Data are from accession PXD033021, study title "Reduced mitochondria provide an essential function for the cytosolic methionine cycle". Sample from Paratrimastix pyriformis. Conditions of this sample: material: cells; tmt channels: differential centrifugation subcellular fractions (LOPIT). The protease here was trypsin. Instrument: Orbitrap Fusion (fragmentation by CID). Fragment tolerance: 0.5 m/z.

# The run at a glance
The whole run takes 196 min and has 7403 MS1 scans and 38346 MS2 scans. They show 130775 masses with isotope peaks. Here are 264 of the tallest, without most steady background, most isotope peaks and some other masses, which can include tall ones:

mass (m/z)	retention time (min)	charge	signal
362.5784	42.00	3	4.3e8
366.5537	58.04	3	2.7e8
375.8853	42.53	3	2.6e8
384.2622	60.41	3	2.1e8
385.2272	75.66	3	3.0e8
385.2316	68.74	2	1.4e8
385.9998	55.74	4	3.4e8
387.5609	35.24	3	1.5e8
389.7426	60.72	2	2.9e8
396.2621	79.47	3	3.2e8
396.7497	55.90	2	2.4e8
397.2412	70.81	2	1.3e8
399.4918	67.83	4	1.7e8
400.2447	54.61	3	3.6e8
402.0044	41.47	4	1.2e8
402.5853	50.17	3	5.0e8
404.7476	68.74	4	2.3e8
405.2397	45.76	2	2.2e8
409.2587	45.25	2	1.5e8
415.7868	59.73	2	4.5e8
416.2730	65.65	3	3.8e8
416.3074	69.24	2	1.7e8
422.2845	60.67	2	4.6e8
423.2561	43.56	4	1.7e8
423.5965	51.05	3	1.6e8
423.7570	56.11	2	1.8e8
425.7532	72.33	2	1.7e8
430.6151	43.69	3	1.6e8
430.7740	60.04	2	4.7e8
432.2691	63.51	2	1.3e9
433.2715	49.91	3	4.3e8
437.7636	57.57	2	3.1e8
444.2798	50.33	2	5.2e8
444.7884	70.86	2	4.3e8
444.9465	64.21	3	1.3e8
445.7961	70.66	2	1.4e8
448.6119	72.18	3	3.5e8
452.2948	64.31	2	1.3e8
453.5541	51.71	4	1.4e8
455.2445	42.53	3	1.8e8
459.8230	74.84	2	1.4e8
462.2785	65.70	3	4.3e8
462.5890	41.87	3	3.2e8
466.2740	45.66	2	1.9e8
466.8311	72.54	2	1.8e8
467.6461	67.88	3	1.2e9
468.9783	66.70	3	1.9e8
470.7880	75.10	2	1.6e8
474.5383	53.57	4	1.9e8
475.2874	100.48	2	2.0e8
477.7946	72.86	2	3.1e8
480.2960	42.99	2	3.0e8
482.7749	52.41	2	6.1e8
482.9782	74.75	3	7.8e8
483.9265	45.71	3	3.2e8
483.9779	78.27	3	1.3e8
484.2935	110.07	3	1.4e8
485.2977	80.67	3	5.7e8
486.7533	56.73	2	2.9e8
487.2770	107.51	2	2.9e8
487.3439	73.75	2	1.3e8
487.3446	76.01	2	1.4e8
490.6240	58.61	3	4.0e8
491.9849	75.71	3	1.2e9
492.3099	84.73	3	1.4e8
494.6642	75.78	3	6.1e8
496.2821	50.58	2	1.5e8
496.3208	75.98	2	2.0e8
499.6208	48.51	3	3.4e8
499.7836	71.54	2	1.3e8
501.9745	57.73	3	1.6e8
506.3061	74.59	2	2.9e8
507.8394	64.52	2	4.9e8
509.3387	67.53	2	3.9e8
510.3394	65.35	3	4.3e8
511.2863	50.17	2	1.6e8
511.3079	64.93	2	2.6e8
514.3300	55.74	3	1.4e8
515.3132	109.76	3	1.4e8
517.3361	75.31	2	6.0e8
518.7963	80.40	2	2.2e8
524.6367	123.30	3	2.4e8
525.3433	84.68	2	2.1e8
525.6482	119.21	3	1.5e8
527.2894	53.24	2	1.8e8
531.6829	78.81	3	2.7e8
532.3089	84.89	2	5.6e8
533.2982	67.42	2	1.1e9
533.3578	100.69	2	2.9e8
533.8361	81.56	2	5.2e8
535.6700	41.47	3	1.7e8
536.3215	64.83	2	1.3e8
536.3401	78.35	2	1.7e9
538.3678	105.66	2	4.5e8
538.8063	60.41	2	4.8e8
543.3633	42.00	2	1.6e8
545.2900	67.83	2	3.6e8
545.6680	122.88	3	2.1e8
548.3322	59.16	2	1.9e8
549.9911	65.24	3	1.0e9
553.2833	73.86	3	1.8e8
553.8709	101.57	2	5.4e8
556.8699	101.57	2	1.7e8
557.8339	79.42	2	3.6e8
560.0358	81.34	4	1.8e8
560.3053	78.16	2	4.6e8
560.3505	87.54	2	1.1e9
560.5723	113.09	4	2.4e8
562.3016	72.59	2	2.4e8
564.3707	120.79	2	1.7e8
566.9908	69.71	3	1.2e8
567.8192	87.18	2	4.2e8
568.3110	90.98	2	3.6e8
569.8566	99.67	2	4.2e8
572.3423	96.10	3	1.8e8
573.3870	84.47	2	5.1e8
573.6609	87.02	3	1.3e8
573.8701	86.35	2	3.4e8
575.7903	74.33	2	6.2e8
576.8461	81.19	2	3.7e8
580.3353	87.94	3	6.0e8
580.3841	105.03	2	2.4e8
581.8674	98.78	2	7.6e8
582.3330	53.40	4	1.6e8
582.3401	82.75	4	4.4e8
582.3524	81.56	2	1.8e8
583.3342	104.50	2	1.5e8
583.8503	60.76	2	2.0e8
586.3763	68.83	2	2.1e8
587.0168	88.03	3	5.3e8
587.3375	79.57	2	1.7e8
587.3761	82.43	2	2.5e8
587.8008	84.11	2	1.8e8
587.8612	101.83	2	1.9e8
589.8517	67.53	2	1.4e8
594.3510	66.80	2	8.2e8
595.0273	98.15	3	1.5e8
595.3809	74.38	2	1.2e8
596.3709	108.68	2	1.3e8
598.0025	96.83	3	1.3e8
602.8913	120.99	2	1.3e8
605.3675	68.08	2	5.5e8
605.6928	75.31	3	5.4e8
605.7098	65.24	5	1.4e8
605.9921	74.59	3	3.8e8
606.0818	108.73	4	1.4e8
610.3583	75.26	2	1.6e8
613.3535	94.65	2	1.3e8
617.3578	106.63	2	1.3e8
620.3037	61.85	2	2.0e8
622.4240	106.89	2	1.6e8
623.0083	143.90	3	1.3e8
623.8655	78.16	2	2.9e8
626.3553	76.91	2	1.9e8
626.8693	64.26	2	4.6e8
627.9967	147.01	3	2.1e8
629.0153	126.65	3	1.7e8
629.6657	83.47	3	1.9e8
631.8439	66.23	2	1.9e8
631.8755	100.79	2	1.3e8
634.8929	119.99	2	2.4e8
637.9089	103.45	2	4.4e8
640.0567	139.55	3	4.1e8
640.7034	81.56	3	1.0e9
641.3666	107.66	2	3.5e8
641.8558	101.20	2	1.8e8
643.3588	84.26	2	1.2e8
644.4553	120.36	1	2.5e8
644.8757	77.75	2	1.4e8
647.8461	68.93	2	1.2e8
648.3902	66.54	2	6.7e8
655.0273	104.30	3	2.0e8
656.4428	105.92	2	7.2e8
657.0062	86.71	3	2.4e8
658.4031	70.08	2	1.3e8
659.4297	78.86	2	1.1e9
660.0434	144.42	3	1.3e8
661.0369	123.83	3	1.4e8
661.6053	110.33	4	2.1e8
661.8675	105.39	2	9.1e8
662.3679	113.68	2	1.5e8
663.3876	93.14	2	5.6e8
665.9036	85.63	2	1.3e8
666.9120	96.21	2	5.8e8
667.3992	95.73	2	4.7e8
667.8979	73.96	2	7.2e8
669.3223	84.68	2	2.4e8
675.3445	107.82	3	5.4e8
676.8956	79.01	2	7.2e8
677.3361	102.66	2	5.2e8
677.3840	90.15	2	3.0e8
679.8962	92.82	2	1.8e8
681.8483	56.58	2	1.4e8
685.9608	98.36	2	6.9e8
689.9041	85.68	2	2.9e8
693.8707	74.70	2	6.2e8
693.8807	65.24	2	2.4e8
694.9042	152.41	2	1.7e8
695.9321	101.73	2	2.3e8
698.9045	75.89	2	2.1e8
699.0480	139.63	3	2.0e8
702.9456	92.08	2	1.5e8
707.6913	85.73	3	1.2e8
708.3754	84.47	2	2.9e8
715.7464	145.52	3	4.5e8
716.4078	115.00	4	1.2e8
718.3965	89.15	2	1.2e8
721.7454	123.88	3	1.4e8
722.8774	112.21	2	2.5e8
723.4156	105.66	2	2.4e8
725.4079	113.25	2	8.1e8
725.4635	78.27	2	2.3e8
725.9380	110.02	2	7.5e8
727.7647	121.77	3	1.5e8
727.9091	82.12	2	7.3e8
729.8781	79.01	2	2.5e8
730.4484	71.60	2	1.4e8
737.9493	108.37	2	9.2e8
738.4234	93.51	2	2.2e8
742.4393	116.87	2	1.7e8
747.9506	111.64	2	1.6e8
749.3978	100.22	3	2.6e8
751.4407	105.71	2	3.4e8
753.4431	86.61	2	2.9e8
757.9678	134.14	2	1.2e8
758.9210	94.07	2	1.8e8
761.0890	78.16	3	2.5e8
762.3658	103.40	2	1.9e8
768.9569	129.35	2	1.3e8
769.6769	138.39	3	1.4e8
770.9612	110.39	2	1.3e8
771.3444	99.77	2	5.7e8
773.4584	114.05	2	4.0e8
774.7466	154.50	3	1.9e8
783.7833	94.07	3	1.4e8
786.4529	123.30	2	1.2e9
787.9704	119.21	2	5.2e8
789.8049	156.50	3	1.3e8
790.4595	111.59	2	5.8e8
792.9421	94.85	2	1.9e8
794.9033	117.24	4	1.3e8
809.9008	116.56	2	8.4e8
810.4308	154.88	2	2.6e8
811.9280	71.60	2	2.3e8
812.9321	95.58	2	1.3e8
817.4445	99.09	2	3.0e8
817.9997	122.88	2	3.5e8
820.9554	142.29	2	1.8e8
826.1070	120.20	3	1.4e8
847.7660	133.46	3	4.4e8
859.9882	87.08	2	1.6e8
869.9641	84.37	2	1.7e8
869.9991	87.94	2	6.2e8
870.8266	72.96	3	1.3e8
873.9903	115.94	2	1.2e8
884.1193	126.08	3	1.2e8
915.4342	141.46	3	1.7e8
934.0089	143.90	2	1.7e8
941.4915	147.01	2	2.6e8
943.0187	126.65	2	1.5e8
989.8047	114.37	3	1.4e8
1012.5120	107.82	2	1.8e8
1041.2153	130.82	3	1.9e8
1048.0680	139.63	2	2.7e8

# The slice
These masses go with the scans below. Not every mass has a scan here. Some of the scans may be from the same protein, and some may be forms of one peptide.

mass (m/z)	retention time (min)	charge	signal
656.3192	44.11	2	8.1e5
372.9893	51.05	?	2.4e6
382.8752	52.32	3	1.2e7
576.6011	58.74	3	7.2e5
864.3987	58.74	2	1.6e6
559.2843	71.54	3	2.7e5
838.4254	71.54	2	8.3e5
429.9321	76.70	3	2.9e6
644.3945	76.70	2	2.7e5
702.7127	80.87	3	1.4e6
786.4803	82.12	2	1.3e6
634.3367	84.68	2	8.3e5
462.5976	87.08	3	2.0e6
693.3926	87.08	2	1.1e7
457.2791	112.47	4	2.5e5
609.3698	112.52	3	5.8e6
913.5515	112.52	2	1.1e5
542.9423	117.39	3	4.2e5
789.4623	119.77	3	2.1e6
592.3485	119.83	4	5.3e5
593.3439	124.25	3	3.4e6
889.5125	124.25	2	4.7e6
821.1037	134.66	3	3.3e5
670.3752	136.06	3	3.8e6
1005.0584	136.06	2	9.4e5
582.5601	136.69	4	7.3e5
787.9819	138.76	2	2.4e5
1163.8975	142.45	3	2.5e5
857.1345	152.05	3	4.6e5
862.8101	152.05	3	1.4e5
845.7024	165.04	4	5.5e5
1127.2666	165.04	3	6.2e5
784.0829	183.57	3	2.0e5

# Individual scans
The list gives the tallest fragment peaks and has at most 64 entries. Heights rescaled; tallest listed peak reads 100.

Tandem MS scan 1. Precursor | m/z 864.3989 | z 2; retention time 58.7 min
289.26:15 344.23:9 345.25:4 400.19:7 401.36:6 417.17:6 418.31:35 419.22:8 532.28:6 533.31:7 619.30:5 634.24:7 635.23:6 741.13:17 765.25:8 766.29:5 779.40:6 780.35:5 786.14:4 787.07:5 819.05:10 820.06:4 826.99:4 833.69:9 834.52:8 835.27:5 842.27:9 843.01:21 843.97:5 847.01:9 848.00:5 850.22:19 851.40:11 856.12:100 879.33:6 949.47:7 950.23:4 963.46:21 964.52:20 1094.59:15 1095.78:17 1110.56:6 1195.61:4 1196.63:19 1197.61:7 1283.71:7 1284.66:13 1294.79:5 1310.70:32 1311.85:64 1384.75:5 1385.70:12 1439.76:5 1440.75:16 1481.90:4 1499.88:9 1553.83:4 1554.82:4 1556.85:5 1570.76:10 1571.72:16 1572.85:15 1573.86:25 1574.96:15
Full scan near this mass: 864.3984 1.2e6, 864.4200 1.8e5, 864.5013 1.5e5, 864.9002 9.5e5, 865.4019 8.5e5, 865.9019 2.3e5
Proposed sequence: (tmt)-NTSSC(cam)ALMTDENR (near certain, 99%)
Fragment annotation: y2 289.26; b1 344.23; y3-18 400.19; y3 418.31; y3 isotope 419.22; b3 532.28; y4 533.31; b4 619.30; y5 634.24; b5 779.40; y8 949.47; b7 963.46; b8 1094.59; b9 1195.61; y10 1196.63; y10 isotope 1197.61; y11 1283.71; b10 1310.70; y12 1384.75; b11 1439.76; b12 1553.83; b12 isotope 1554.82

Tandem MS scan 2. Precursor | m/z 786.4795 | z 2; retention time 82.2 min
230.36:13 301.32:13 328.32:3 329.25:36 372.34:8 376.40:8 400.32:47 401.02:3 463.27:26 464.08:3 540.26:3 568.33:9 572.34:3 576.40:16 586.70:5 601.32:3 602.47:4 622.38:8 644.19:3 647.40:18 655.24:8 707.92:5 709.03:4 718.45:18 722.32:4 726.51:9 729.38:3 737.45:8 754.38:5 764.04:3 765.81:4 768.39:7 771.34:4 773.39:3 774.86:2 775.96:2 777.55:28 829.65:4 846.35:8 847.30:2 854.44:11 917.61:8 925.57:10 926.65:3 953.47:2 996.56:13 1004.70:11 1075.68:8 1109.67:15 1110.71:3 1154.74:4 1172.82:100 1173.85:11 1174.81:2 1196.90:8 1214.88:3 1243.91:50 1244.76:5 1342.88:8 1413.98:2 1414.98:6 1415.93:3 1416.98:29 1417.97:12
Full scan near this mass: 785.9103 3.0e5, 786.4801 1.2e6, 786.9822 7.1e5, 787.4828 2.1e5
Proposed sequence: (tmt)-VAPASAQAALSK(tmt) (near certain, 99%)
Fragment annotation: a1 301.32; b1 329.25; a2 372.34; y1 376.40; b2 400.32; y2 463.27; y2 isotope 464.08; b4 568.33; y3 576.40; y11(2+) 622.38; y4 647.40; b5 655.24; y5 718.45; b6 726.51; prec-18(2+) 777.55; b7 854.44; y7 917.61; b8 925.57; b8 isotope 926.65; b9 996.56; y8 1004.70; y9 1075.68; b10 1109.67; b10 isotope 1110.71; y10-18 1154.74; y10 1172.82; y10 isotope 1173.85; y11 1243.91; y11 isotope 1244.76

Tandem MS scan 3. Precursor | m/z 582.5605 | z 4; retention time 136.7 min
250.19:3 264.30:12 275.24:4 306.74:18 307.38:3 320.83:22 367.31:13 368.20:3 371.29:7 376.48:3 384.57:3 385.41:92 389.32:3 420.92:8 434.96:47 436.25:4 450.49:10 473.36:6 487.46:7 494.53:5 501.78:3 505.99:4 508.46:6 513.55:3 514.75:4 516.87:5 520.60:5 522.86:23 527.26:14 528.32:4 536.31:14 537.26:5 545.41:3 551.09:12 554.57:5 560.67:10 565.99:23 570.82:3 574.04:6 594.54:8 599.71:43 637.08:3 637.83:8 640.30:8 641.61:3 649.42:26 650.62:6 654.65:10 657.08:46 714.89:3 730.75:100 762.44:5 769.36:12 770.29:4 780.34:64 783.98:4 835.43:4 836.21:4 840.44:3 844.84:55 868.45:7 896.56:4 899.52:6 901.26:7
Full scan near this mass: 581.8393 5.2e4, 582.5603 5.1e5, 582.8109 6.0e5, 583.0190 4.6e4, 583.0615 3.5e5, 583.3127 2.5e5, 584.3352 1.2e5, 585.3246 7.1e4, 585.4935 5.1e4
Proposed sequence: (tmt)-HC(cam)LEVFDGLQHLLFVDR (near certain, 99%)
Fragment annotation: b2(2+) 264.30; b3(2+) 320.83; b1 367.31; b1 isotope 368.20; b4(2+) 385.41; y3 389.32; b5(2+) 434.96; y7(2+) 450.49; b11(3+) 522.86; b2 527.26; b2 isotope 528.32; y4 536.31; y4 isotope 537.26; b12(3+) 560.67; b7(2+) 565.99; y9(2+) 570.82; y10(2+) 599.71; b3 640.30; y5 649.42; y5 isotope 650.62; y16(3+) 654.65; y11(2+) 657.08; b10(2+) 714.89; y12(2+) 730.75; y6 762.44; b4 769.36; b4 isotope 770.29; y13(2+) 780.34; y14(2+) 844.84; b5 868.45; b13(2+) 896.56; y7 899.52

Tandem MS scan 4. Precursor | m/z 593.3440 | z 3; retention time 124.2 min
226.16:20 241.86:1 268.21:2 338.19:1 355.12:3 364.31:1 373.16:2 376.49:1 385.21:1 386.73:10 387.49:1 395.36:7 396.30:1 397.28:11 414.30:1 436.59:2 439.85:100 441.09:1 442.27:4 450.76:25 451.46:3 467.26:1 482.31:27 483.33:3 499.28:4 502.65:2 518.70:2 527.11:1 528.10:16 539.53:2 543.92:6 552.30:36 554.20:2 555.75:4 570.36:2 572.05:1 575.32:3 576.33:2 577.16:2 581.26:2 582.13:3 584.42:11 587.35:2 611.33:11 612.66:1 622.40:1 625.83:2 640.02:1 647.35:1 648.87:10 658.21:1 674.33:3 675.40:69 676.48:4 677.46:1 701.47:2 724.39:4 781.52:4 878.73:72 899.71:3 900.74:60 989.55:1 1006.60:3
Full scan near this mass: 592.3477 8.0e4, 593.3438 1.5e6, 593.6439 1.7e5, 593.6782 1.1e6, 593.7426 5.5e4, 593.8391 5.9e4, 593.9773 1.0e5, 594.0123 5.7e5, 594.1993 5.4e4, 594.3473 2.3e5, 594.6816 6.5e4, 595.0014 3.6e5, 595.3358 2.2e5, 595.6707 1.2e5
Proposed sequence: (tmt)-ALNFPQPGLEPPLR (near certain, 99%)
Fragment annotation: b5(2+) 386.73; b2-17 397.28; y8(2+) 439.85; b6(2+) 450.76; y4 482.31; y4 isotope 483.33; b7(2+) 499.28; b8(2+) or b3 528.10; y10(2+) 552.30; b9-18(2+) 575.32; b9(2+) 584.42; prec-18(3+) 587.35; y5 611.33; b10(2+) 648.87; b4 675.40; b4 isotope 676.48; y6 724.39; y7 781.52; y8 878.73; b6 900.74; y9 1006.60

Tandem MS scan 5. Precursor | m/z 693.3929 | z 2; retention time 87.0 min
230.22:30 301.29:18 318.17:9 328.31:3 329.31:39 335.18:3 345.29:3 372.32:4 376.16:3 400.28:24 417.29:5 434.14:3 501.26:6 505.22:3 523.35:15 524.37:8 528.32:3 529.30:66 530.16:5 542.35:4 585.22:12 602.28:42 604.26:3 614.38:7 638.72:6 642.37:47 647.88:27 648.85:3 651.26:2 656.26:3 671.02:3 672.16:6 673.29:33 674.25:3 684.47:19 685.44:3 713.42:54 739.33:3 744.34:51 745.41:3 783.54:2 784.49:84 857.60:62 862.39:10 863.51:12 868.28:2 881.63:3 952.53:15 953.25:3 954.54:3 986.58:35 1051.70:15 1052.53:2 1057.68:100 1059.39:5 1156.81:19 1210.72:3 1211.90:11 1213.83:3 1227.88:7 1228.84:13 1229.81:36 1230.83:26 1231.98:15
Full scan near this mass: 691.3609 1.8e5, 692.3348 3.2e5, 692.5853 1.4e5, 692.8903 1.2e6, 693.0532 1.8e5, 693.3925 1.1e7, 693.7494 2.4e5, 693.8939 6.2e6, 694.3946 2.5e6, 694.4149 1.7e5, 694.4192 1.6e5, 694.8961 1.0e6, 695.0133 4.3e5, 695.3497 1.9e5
Proposed sequence: (tmt)-VAELAAPAVC(cam)R (near certain, 99%)
Fragment annotation: a1 301.29; y2-17 318.17; b1 329.31; y2 335.18; a2 372.32; b2 400.28; y3-17 417.29; y3 434.14; a3 501.26; y4 505.22; b3 529.30; b3 isotope 530.16; y5-17 585.22; y5 602.28; a4 614.38; b4 642.37; y6-17 656.26; y6 673.29; y6 isotope 674.25; prec-18(2+) 684.47; b5 713.42; y7 744.34; y7 isotope 745.41; b6 784.49; y8 857.60; b7-18 863.51; b7 881.63; b8 952.53; y9 986.58; b9 1051.70; b9 isotope 1052.53; y10 1057.68

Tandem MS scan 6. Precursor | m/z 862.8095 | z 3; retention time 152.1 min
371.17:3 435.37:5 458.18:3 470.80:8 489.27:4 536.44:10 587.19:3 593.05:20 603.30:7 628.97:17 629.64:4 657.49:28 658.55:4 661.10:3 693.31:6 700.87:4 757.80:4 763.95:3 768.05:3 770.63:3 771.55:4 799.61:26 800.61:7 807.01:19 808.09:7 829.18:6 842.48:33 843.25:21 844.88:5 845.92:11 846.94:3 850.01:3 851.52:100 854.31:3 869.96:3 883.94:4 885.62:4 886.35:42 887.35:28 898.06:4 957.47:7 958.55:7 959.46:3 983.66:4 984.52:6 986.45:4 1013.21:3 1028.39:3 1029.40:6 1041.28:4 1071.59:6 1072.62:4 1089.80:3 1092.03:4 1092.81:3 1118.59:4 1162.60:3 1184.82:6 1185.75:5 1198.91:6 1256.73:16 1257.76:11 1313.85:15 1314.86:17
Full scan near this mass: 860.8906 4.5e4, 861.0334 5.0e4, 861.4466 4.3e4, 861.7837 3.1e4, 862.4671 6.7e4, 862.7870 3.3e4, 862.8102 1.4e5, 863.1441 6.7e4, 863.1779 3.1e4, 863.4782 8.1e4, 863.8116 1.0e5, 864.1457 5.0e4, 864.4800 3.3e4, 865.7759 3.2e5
Proposed sequence: (tmt)-LSAAEVSALLEPM(ox)AASPVGGTAAAR with an M+1 precursor (very likely, 90%)
Fragment annotation: y4-17 371.17; y5 489.27; b9(2+) 536.44; b10(2+) 593.05; y7 603.30; b11(2+) 657.49; y9 799.61; y18(2+) 850.01; y10 886.35; y11 957.47; b9 1071.59; b9 isotope 1072.62; b10 1184.82; b10 isotope 1185.75; b11 1313.85

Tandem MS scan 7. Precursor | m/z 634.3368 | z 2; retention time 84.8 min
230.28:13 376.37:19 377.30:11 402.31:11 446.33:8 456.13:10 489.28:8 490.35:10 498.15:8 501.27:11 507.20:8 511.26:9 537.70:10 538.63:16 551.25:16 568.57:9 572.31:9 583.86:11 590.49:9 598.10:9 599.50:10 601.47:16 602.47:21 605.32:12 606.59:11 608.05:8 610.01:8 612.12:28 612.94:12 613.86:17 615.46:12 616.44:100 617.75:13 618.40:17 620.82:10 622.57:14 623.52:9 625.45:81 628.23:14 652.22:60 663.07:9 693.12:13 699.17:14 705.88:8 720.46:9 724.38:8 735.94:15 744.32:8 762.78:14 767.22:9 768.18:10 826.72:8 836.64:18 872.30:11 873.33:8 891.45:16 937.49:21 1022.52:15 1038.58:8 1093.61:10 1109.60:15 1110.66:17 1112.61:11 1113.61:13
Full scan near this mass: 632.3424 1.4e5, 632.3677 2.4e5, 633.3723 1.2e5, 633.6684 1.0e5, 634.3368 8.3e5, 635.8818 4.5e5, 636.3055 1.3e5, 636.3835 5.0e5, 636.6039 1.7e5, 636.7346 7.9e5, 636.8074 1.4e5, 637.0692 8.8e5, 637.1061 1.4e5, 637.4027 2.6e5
Proposed sequence: (tmt)-TAVDQFMAR (near certain, 99%)
Fragment annotation: b2 402.31; b3 501.27; y4-17 507.20; b4 616.44; prec-18(2+) 625.45; y5 652.22; b5 744.32; y6 767.22; b6 891.45; y8 937.49; b7 1022.52; b8 1093.61

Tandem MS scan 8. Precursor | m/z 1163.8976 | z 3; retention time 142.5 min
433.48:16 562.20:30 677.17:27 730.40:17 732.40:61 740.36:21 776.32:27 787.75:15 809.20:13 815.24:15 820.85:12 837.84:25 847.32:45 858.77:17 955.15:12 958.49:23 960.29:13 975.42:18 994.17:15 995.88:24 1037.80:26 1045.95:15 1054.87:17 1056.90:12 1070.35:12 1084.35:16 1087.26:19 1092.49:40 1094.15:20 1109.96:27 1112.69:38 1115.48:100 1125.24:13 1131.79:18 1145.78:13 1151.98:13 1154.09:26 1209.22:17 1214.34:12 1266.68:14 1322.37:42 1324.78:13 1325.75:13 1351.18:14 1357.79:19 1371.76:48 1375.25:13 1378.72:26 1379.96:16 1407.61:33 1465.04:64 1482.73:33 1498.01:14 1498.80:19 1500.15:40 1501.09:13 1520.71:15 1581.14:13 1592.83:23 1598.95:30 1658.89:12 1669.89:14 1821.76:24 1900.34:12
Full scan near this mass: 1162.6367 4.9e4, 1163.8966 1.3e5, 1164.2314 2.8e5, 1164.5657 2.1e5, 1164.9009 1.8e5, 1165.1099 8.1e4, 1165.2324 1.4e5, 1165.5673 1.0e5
Proposed sequence: (tmt)-TATQTPESFDATIEVAVQQMHQAVDESGNR (near certain, 99%)
Fragment annotation: y5 562.20; y6 677.17; b5 732.40; y7 776.32; y8 847.32; b7 958.49; y9 975.42; b17(2+) 995.88; y19(2+) 1056.90; y20(2+) 1092.49; y10 1112.69; y23(2+) 1266.68; b22(2+) 1322.37; b23(2+) 1357.79; y12 1371.76; b11 1378.72; b24(2+) 1407.61; b25(2+) 1465.04; y13-17 1482.73; b13 1592.83; y14 1598.95; y15 1669.89

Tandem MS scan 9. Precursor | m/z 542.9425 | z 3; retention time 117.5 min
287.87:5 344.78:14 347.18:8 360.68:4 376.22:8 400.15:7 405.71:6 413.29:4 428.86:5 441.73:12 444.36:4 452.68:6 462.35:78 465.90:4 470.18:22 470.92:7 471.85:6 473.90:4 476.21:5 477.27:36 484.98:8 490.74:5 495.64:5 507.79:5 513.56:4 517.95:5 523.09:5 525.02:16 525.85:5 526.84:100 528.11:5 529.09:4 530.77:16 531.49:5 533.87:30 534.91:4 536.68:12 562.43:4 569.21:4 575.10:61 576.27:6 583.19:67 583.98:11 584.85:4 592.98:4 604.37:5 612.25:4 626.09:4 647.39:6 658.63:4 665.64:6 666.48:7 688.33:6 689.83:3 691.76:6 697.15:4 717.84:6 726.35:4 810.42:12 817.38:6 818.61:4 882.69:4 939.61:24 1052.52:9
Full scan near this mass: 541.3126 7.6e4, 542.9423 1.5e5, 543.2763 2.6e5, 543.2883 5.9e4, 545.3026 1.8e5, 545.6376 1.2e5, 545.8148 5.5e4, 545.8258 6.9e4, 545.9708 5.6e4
Proposed sequence: DHLYPALELLDDGR (near certain, 99%)
Fragment annotation: y6(2+) 344.78; y3 347.18; b7(2+) 405.71; y4 462.35; y8(2+) 465.90; b8(2+) 470.18; b9(2+) 526.84; y5 575.10; y5 isotope 576.27; b10(2+) 583.19; y6 688.33; b7 810.42; y7 817.38; b8 939.61; b9 1052.52

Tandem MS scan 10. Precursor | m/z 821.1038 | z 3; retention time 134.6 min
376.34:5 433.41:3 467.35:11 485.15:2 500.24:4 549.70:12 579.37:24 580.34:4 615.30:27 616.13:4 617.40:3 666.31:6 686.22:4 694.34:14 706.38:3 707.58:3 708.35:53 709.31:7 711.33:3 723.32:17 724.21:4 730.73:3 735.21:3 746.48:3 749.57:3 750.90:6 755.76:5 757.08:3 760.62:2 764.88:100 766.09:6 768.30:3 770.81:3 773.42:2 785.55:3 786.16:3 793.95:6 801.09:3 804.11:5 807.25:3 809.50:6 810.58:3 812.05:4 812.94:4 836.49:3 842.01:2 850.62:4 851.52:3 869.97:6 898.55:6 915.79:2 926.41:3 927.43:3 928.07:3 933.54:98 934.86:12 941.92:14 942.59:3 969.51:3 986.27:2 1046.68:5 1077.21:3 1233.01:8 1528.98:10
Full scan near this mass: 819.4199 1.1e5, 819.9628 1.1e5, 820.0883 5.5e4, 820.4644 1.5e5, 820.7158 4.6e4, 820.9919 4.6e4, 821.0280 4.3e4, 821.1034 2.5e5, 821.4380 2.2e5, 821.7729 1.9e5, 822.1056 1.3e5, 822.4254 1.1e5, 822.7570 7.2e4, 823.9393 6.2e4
Proposed sequence: (tmt)-TQLHMEEMWLPLGSPPPLR (near certain, 99%)
Fragment annotation: y9(2+) 467.35; b7(2+) 549.70; y5 579.37; y5 isotope 580.34; b8(2+) 615.30; y6 666.31; y7-17 706.38; b9(2+) 708.35; y7 723.32; y7 isotope 724.21; b10(2+) 764.88; y8 836.49; b12(2+) 869.97; b13(2+) 898.55; y9 933.54; b14(2+) 941.92; b6 969.51; y10 1046.68; b10 1528.98

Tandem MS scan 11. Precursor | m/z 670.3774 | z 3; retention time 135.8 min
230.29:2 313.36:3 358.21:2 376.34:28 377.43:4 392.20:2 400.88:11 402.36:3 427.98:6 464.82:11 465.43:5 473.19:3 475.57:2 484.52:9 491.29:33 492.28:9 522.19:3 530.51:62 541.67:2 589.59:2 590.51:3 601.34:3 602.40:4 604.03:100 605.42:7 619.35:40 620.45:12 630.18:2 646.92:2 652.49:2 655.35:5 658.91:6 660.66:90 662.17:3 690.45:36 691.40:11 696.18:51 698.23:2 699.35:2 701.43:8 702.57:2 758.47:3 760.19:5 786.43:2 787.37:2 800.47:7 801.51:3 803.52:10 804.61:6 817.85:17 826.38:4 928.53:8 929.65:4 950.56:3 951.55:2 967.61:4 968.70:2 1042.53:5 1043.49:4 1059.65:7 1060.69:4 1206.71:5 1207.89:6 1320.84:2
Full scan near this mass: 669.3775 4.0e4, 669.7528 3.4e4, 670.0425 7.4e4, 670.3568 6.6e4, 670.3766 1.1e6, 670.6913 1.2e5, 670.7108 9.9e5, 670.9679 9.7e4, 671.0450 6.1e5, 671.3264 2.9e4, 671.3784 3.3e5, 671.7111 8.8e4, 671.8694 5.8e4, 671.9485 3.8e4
Proposed sequence: (tmt)-VAETAVQMFIAQDK(tmt) (near certain, 99%)
Fragment annotation: y1 376.34; y1 isotope 377.43; b6(2+) 400.88; y5(2+) 402.36; b7(2+) 464.82; y2 491.29; y2 isotope 492.28; b8(2+) 530.51; y3-18 601.34; b9(2+) 604.03; y8(2+) 605.42; y3 619.35; y3 isotope 620.45; b10(2+) 660.66; y4 690.45; y4 isotope 691.40; b11(2+) 696.18; b5 701.43; b5 isotope 702.57; b12(2+) 760.19; b6 800.47; b6 isotope 801.51; y5 803.52; y5 isotope 804.61; b13(2+) 817.85; b7 928.53; b7 isotope 929.65; y6 950.56; y6 isotope 951.55; b8-17 1042.53; b8 1059.65; b8 isotope 1060.69; b9 1206.71

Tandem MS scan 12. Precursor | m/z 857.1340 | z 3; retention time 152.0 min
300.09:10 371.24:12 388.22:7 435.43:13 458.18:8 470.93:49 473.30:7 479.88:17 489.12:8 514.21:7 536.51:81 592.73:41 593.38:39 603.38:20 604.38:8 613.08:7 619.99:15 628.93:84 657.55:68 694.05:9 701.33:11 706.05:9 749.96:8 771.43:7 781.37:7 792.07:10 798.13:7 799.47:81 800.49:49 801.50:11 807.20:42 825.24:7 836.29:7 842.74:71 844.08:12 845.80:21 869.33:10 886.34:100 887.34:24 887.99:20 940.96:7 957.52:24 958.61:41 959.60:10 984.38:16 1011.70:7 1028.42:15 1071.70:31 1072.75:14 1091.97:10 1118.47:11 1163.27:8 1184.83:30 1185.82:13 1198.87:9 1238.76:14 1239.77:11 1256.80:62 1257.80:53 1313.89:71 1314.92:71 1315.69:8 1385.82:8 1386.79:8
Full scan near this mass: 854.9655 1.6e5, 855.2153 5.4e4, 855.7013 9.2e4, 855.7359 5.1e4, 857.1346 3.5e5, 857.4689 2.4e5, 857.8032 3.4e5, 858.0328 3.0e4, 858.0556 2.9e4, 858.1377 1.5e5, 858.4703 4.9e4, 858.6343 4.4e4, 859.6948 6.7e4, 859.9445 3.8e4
Proposed sequence: (tmt)-LSAAEVSALLEPMAASPVGGTAAAR (near certain, 99%)
Fragment annotation: y4-17 371.24; y4 388.22; a3 473.30; y5 489.12; y7 603.38; y7 isotope 604.38; y14-18(2+) 619.99; y14(2+) 628.93; b5 701.33; b12(2+) 706.05; y16(2+) 749.96; b13(2+) 771.43; y9-18 781.37; y9 799.47; b14(2+) 807.20; b15(2+) 842.74; y10 or b16(2+) 886.34; y11 957.52; b8 958.61; b8 isotope 959.60; b18(2+) 984.38; y12-17 1011.70; y12 1028.42; b9 1071.70; b9 isotope 1072.75; b21(2+) 1091.97; b10 1184.83; b10 isotope 1185.82; y14 1256.80; y14 isotope 1257.80; b11 1313.89; b11 isotope 1314.92; y15 1385.82; y15 isotope 1386.79

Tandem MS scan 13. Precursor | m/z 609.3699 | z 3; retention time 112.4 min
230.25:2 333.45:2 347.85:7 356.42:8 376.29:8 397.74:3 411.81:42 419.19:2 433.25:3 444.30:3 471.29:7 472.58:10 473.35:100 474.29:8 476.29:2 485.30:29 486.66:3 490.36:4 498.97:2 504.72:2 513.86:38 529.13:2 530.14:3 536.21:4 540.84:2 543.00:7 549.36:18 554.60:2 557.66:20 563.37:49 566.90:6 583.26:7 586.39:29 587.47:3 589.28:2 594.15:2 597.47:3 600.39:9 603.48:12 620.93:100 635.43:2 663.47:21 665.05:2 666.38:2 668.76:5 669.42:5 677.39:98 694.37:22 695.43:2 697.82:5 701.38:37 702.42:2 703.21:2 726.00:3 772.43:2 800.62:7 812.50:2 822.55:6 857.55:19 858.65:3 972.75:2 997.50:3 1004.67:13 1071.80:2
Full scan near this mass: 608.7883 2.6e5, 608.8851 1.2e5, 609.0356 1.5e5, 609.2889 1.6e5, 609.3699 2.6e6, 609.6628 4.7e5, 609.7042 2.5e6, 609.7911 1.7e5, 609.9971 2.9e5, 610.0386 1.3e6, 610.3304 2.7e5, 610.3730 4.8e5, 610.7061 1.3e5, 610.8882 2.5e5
Proposed sequence: (tmt)-TILHQFGVDLPK(tmt) (near certain, 99%)
Fragment annotation: b4(2+) 347.85; y1 376.29; b5(2+) 411.81; b2 444.30; y2 473.35; y2 isotope 474.29; b6(2+) 485.30; b7(2+) 513.86; b3 or y8-18(2+) 557.66; b8(2+) 563.37; y8(2+) 566.90; y3 586.39; y3 isotope 587.47; prec-18(3+) 603.48; b9(2+) 620.93; b10(2+) 677.39; b4 694.37; b4 isotope 695.43; y4 701.38; y4 isotope 702.42; b11(2+) 726.00; y5 800.62; b5 822.55; y6 857.55; y6 isotope 858.65; y7 1004.67

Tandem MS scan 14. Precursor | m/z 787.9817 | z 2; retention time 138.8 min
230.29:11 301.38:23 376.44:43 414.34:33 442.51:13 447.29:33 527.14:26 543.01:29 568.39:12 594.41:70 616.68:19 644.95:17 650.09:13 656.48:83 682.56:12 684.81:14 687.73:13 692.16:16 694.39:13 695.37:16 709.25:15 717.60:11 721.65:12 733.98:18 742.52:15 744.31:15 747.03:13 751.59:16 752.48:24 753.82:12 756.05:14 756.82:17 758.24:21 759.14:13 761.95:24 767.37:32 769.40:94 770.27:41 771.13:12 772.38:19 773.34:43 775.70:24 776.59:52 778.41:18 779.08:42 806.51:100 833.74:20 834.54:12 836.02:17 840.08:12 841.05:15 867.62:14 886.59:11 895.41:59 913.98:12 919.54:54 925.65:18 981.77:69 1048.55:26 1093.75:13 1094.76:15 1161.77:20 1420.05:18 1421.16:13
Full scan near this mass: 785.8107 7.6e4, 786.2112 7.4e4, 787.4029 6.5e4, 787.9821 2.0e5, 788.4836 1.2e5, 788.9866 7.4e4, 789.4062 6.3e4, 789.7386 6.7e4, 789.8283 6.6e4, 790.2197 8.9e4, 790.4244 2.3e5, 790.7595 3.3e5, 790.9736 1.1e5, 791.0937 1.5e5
Proposed sequence: (tmt)-ALLELPDFAK(tmt) (near certain, 99%)
Fragment annotation: b1 301.38; y1 376.44; b2 414.34; y2 447.29; y3 594.41; b4 656.48; y4 709.25; b5-18 751.59; b5 769.40; b5 isotope 770.27; prec-18(2+) 779.08; y5 806.51; y6 919.54; b7 981.77; y7 1048.55; y8 1161.77

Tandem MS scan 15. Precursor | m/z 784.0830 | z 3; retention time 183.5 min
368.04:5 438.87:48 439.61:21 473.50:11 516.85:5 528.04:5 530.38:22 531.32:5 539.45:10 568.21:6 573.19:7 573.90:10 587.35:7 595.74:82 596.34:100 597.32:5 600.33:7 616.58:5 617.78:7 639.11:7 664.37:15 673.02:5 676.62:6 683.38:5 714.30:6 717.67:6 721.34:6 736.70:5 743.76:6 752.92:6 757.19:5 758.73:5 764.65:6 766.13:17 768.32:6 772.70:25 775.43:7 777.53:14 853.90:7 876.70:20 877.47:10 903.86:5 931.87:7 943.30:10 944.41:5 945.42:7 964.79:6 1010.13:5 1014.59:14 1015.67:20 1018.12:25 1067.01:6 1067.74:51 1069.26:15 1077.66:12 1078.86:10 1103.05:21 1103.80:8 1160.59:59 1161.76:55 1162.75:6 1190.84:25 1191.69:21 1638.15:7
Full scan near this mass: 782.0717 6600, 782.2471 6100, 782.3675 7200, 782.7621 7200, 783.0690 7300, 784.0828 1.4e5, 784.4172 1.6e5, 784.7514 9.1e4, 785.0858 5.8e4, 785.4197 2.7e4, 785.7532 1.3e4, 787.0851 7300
Proposed sequence: (tmt)-LYSALVSNIPFMANPDAVAQ (very likely, 90%)
Fragment annotation: b6(2+) 438.87; b8(2+) 539.45; y6 600.33; b4 664.37; y7 714.30; y8-17 768.32; b5 777.53; b8 1077.66; b8 isotope 1078.86; b19(2+) 1103.05; y11 1160.59; b9 1190.84; b9 isotope 1191.69

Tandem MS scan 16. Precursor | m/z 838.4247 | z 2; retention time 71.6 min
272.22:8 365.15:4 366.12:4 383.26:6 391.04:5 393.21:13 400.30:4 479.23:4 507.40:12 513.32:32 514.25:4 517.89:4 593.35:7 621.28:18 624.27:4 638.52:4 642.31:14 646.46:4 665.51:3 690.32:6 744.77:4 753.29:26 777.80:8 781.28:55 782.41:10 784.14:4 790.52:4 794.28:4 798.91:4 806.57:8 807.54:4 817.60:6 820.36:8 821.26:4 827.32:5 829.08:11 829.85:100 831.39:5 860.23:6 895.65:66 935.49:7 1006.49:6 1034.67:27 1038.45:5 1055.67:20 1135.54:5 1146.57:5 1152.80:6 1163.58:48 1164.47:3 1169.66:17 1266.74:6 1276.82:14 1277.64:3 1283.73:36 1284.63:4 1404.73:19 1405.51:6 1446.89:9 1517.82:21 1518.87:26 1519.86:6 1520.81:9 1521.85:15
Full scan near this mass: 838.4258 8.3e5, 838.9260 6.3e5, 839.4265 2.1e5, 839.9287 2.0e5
Proposed sequence: (tmt)-YNNC(cam)PGVEIQPR (near certain, 99%)
Fragment annotation: y2 272.22; a1 365.15; y3-17 383.26; b1 393.21; y3 400.30; a2 479.23; b2 507.40; y4 513.32; y4 isotope 514.25; a3 593.35; b3 621.28; y5-18 624.27; y5 642.31; a4 753.29; b4 781.28; b4 isotope 782.41; prec-18(2+) 829.85; y8 895.65; b6 935.49; a7 1006.49; b7 1034.67; y9 1055.67; a8 1135.54; b8-17 1146.57; b8 1163.58; b8 isotope 1164.47; y10 1169.66; y11-17 1266.74; b9 1276.82; b9 isotope 1277.64; y11 1283.73; y11 isotope 1284.63; b10 1404.73

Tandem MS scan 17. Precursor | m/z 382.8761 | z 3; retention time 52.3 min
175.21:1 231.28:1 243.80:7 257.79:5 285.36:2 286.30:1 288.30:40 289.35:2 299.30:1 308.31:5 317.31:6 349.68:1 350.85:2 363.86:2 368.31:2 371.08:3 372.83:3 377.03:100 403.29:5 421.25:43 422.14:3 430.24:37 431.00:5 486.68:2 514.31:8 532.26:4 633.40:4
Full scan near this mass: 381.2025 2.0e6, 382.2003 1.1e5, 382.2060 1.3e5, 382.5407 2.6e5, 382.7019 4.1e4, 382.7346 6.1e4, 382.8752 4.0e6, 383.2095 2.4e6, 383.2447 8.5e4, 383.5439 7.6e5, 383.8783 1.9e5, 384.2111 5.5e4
Proposed sequence: (tmt)-FHTEDLR (near certain, 99%)
Fragment annotation: y2 288.30; y5(2+) 317.31; b4-18(2+) 363.86; b4(2+) 372.83; prec-18(3+) 377.03; y3 403.29; b5-18(2+) 421.25; b5(2+) 430.24; b2 514.31; y4 532.26; y5 633.40

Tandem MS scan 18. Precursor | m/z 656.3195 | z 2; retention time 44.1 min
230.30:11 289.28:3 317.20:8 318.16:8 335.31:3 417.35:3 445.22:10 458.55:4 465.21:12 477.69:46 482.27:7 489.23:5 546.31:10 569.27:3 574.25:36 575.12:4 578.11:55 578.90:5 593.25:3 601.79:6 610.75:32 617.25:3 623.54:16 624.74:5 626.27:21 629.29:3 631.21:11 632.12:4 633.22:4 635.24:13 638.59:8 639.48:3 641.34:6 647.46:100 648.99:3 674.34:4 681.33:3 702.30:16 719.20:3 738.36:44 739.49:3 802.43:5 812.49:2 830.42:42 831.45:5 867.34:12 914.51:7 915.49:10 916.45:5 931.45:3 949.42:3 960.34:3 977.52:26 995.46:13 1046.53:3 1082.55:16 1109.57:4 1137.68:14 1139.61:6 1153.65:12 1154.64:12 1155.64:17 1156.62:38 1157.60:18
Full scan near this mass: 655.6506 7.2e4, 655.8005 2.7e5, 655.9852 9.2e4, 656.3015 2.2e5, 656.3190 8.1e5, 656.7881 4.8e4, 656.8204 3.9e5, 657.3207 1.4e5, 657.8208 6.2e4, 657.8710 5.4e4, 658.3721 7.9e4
Proposed sequence: (tmt)-SQEGAQFC(cam)R (near certain, 99%)
Fragment annotation: a1 289.28; b1 317.20; y2-17 318.16; y2 335.31; a2 417.35; b2 445.22; y3-17 465.21; y3 482.27; a3 546.31; b3 574.25; b3 isotope 575.12; y4-17 593.25; b4 631.21; b4 isotope 632.12; prec-18(2+) 647.46; a5 674.34; y5 681.33; b5 702.30; y6 738.36; y6 isotope 739.49; a6 802.43; b6-18 812.49; b6 830.42; b6 isotope 831.45; y7 867.34; b7-17 960.34; b7 977.52; y8 995.46; a8 1109.57; b8 1137.68

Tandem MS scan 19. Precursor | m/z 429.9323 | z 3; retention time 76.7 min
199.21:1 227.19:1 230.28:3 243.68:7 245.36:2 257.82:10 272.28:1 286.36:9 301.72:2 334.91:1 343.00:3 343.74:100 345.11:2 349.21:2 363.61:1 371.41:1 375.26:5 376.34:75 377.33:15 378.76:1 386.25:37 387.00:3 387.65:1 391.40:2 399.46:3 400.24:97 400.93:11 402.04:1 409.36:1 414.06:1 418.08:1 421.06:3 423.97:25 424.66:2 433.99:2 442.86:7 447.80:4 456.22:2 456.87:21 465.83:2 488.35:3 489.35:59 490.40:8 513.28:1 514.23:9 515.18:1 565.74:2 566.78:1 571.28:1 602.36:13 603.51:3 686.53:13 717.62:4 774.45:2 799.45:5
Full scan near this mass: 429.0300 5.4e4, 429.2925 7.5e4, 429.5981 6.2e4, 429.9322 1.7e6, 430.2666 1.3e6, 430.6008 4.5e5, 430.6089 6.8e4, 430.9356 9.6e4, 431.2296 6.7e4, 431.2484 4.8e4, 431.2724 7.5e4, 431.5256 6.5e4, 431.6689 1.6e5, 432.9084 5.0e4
Proposed sequence: (tmt)-FHGDLLK(tmt) (near certain, 99%)
Fragment annotation: y2(2+) 245.36; b2(2+) 257.82; b3(2+) 286.36; y3(2+) 301.72; b4(2+) 343.74; y1 376.34; b5(2+) 400.24; prec-18(3+) 423.97; y6(2+) 456.22; y2 489.35; y2 isotope 490.40; b2 514.23; b2 isotope 515.18; y3 602.36; y3 isotope 603.51; b4 686.53; y4 717.62; y5 774.45; b5 799.45

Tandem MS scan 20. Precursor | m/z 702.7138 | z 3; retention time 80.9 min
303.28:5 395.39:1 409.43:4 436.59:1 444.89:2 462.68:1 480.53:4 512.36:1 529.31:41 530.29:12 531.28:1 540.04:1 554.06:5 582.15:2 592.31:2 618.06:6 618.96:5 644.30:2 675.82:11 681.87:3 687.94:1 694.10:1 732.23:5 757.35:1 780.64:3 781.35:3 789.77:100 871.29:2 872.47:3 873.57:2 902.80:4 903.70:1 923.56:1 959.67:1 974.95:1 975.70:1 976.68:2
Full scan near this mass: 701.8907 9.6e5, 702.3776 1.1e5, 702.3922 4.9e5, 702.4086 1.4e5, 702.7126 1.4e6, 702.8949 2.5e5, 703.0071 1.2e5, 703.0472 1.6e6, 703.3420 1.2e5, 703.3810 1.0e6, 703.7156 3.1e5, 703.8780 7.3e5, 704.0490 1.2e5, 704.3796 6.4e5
Proposed sequence: (tmt)-K(tmt)TEAAFENLDPEQR (near certain, 99%)
Fragment annotation: y2 303.28; b3(2+) 409.43; b4(2+) 444.89; b5(2+) 480.53; y4 529.31; y4 isotope 530.29; b6(2+) 554.06; b8(2+) 675.82; b9(2+) 732.23; b10-18(2+) 780.64; b10(2+) 789.77; y7 871.29; b12(2+) 902.80

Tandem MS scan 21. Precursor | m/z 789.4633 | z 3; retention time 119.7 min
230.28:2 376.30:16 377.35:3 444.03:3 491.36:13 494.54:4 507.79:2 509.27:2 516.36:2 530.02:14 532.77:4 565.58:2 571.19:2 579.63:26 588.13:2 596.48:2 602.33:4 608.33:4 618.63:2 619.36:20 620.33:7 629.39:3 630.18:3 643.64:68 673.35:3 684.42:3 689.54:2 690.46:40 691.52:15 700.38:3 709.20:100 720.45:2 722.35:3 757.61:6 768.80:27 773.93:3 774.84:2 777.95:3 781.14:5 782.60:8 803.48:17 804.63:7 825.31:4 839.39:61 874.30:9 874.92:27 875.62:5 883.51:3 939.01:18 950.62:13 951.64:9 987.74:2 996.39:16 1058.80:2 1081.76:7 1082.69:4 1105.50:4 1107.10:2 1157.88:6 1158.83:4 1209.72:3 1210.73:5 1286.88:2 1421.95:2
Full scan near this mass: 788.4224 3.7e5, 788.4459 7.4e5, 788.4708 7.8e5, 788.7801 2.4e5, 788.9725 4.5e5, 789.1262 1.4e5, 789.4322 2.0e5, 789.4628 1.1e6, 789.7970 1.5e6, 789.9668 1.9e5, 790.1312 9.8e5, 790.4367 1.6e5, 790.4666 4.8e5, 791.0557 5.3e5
Against scan 11, the neutral mass is about 357.26 Da heavier. The peaks in common include that scan's y1, y2, y3, y4, y5 and y6. Shifted by that mass, divided by the ion's charge: scan 11's b5 to 1058.80 (b6 here), b6 to 1157.88 (b7 here), b6(2+) to 579.63 (b7(2+) here), b7(2+) to 643.64 (b8(2+) here), b8(2+) to 709.20 (b9(2+) here).
Proposed sequence: (tmt)-K(tmt)VAETAVQMFIAQDK(tmt) (near certain, 99%)
Fragment annotation: y1 376.30; y1 isotope 377.35; b4(2+) 444.03; y2 491.36; b5(2+) 494.54; b6(2+) 530.02; b7(2+) 579.63; y3 619.36; y3 isotope 620.33; b8(2+) 643.64; y4 690.46; y4 isotope 691.52; b9(2+) 709.20; b3 757.61; b10(2+) 782.60; y5 803.48; y5 isotope 804.63; b11(2+) 839.39; b12(2+) 874.92; b13(2+) 939.01; y6 950.62; y6 isotope 951.64; b5 987.74; b14(2+) 996.39; b6 1058.80; y7 1081.76; y7 isotope 1082.69; b7 1157.88; b7 isotope 1158.83; y8 1209.72

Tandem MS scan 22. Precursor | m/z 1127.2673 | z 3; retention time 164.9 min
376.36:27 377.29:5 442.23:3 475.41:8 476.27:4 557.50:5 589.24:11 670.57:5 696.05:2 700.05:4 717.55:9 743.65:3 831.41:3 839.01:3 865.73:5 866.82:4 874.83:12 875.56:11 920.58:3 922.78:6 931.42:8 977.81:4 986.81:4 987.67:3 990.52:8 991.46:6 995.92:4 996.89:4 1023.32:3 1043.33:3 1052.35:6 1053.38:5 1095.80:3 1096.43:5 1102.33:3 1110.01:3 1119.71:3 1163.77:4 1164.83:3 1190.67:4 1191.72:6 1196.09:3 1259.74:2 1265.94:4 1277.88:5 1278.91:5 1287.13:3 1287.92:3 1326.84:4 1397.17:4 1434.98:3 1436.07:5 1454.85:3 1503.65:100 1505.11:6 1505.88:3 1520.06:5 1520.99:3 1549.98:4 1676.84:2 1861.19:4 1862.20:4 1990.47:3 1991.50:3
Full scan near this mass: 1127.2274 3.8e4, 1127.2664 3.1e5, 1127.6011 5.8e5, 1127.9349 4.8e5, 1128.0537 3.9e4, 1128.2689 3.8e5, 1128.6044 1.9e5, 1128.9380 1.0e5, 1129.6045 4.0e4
Proposed sequence: (tmt)-IVDISYGGETGLNQAIELSAEC(cam)LQNVK(tmt) (near certain, 99%)
Fragment annotation: y1 376.36; y1 isotope 377.29; b2 442.23; y2 475.41; b3 557.50; y3 589.24; b4 670.57; y10(2+) 696.05; y4 717.55; b14(2+) 839.01; b15-18(2+) 865.73; b15(2+) 874.83; b6 920.58; b16(2+) 931.42; b7 977.81; y6 990.52; y6 isotope 991.46; b18-18(2+) 1043.33; b18(2+) 1052.35; b19(2+) 1095.80; y7 1119.71; b9 1163.77; b9 isotope 1164.83; y8 1190.67; y9-18 1259.74; y9 1277.88; y9 isotope 1278.91; b12 1434.98; b14 1676.84; b16 1861.19; b16 isotope 1862.20

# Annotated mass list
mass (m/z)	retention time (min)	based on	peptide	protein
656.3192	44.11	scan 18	(tmt)-SQEGAQFC(cam)R	Eukaryotic peptide chain release factor subunit 1 (A0ABQ8UVJ1)
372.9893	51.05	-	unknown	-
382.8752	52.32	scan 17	(tmt)-FHTEDLR	Eukaryotic peptide chain release factor subunit 1 (A0ABQ8UVJ1)
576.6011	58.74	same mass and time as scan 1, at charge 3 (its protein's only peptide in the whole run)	(tmt)-NTSSC(cam)ALMTDENR	B12 binding domain protein (A0ABQ8UFC7) (rests on one peptide)
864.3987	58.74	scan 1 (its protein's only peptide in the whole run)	(tmt)-NTSSC(cam)ALMTDENR	B12 binding domain protein (A0ABQ8UFC7) (rests on one peptide)
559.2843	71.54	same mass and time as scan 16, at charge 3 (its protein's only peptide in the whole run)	(tmt)-YNNC(cam)PGVEIQPR	Phosphatidylcholine-sterol acyltransferase (A0ABQ8UCI0) (rests on one peptide)
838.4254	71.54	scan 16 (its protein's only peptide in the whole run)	(tmt)-YNNC(cam)PGVEIQPR	Phosphatidylcholine-sterol acyltransferase (A0ABQ8UCI0) (rests on one peptide)
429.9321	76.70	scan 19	(tmt)-FHGDLLK(tmt)	CYRIA/CYRIB Rac1 binding domain-containing protein (A0ABQ8UC67)
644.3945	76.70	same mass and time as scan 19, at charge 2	(tmt)-FHGDLLK(tmt)	CYRIA/CYRIB Rac1 binding domain-containing protein (A0ABQ8UC67)
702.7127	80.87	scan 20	(tmt)-K(tmt)TEAAFENLDPEQR	CYRIA/CYRIB Rac1 binding domain-containing protein (A0ABQ8UC67)
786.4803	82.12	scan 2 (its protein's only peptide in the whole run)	(tmt)-VAPASAQAALSK(tmt)	Gamma-tubulin complex component 3 (A0ABQ8U6Q9) (rests on one peptide)
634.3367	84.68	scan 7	(tmt)-TAVDQFMAR	CYRIA/CYRIB Rac1 binding domain-containing protein (A0ABQ8UC67)
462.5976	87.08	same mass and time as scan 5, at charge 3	(tmt)-VAELAAPAVC(cam)R	RING-type domain-containing protein (A0ABQ8UDV8)
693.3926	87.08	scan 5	(tmt)-VAELAAPAVC(cam)R	RING-type domain-containing protein (A0ABQ8UDV8)
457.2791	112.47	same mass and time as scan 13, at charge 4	(tmt)-TILHQFGVDLPK(tmt)	Eukaryotic peptide chain release factor subunit 1 (A0ABQ8UVJ1)
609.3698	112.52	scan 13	(tmt)-TILHQFGVDLPK(tmt)	Eukaryotic peptide chain release factor subunit 1 (A0ABQ8UVJ1)
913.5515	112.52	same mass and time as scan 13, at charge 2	(tmt)-TILHQFGVDLPK(tmt)	Eukaryotic peptide chain release factor subunit 1 (A0ABQ8UVJ1)
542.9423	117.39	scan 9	DHLYPALELLDDGR	RING-type domain-containing protein (A0ABQ8UDV8)
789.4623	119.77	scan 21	(tmt)-K(tmt)VAETAVQMFIAQDK(tmt)	Eukaryotic peptide chain release factor subunit 1 (A0ABQ8UVJ1)
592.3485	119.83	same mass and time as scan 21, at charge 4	(tmt)-K(tmt)VAETAVQMFIAQDK(tmt)	Eukaryotic peptide chain release factor subunit 1 (A0ABQ8UVJ1)
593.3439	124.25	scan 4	(tmt)-ALNFPQPGLEPPLR	RING-type domain-containing protein (A0ABQ8UDV8)
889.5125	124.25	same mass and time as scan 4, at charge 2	(tmt)-ALNFPQPGLEPPLR	RING-type domain-containing protein (A0ABQ8UDV8)
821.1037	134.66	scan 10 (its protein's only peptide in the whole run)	(tmt)-TQLHMEEMWLPLGSPPPLR	Argonaute binding protein 2 (A0ABQ8UPY2) (rests on one peptide)
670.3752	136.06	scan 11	(tmt)-VAETAVQMFIAQDK(tmt)	Eukaryotic peptide chain release factor subunit 1 (A0ABQ8UVJ1)
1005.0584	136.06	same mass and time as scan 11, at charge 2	(tmt)-VAETAVQMFIAQDK(tmt)	Eukaryotic peptide chain release factor subunit 1 (A0ABQ8UVJ1)
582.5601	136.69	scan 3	(tmt)-HC(cam)LEVFDGLQHLLFVDR	CYRIA/CYRIB Rac1 binding domain-containing protein (A0ABQ8UC67)
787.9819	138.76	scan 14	(tmt)-ALLELPDFAK(tmt)	RING-type domain-containing protein (A0ABQ8UDV8)
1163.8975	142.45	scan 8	(tmt)-TATQTPESFDATIEVAVQQMHQAVDESGNR	a variant or close relative of RING-type domain-containing protein (A0ABQ8UDV8)
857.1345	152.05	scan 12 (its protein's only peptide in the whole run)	(tmt)-LSAAEVSALLEPMAASPVGGTAAAR	Sperm flagellar protein 2 (A0ABQ8UKY8) (rests on one peptide)
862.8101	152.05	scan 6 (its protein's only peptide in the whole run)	(tmt)-LSAAEVSALLEPM(ox)AASPVGGTAAAR with an M+1 precursor	Sperm flagellar protein 2 (A0ABQ8UKY8) (rests on one peptide)
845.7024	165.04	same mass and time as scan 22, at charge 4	(tmt)-IVDISYGGETGLNQAIELSAEC(cam)LQNVK(tmt)	Eukaryotic peptide chain release factor subunit 1 (A0ABQ8UVJ1)
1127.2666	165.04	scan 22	(tmt)-IVDISYGGETGLNQAIELSAEC(cam)LQNVK(tmt)	Eukaryotic peptide chain release factor subunit 1 (A0ABQ8UVJ1)
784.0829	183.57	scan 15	(tmt)-LYSALVSNIPFMANPDAVAQ	RING-type domain-containing protein (A0ABQ8UDV8)

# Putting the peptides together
- Scans 3, 7, 19 and 20: 4 peptides of CYRIA/CYRIB Rac1 binding domain-containing protein (PAPYR_10891, A0ABQ8UC67). These scans cover residues 183-196, 404-412, 1150-1156 and 1344-1360 of its 1400 residues.
- Scans 4, 5, 8, 9, 14 and 15: 6 peptides of RING-type domain-containing protein (PAPYR_8103, A0ABQ8UDV8) or of its close relatives.
- Scans 11, 13, 17, 18, 21 and 22: 6 peptides of Eukaryotic peptide chain release factor subunit 1 (PAPYR_376, A0ABQ8UVJ1). These scans cover residues 154-160, 190-201, 227-241, 276-302 and 418-426 of its 546 residues.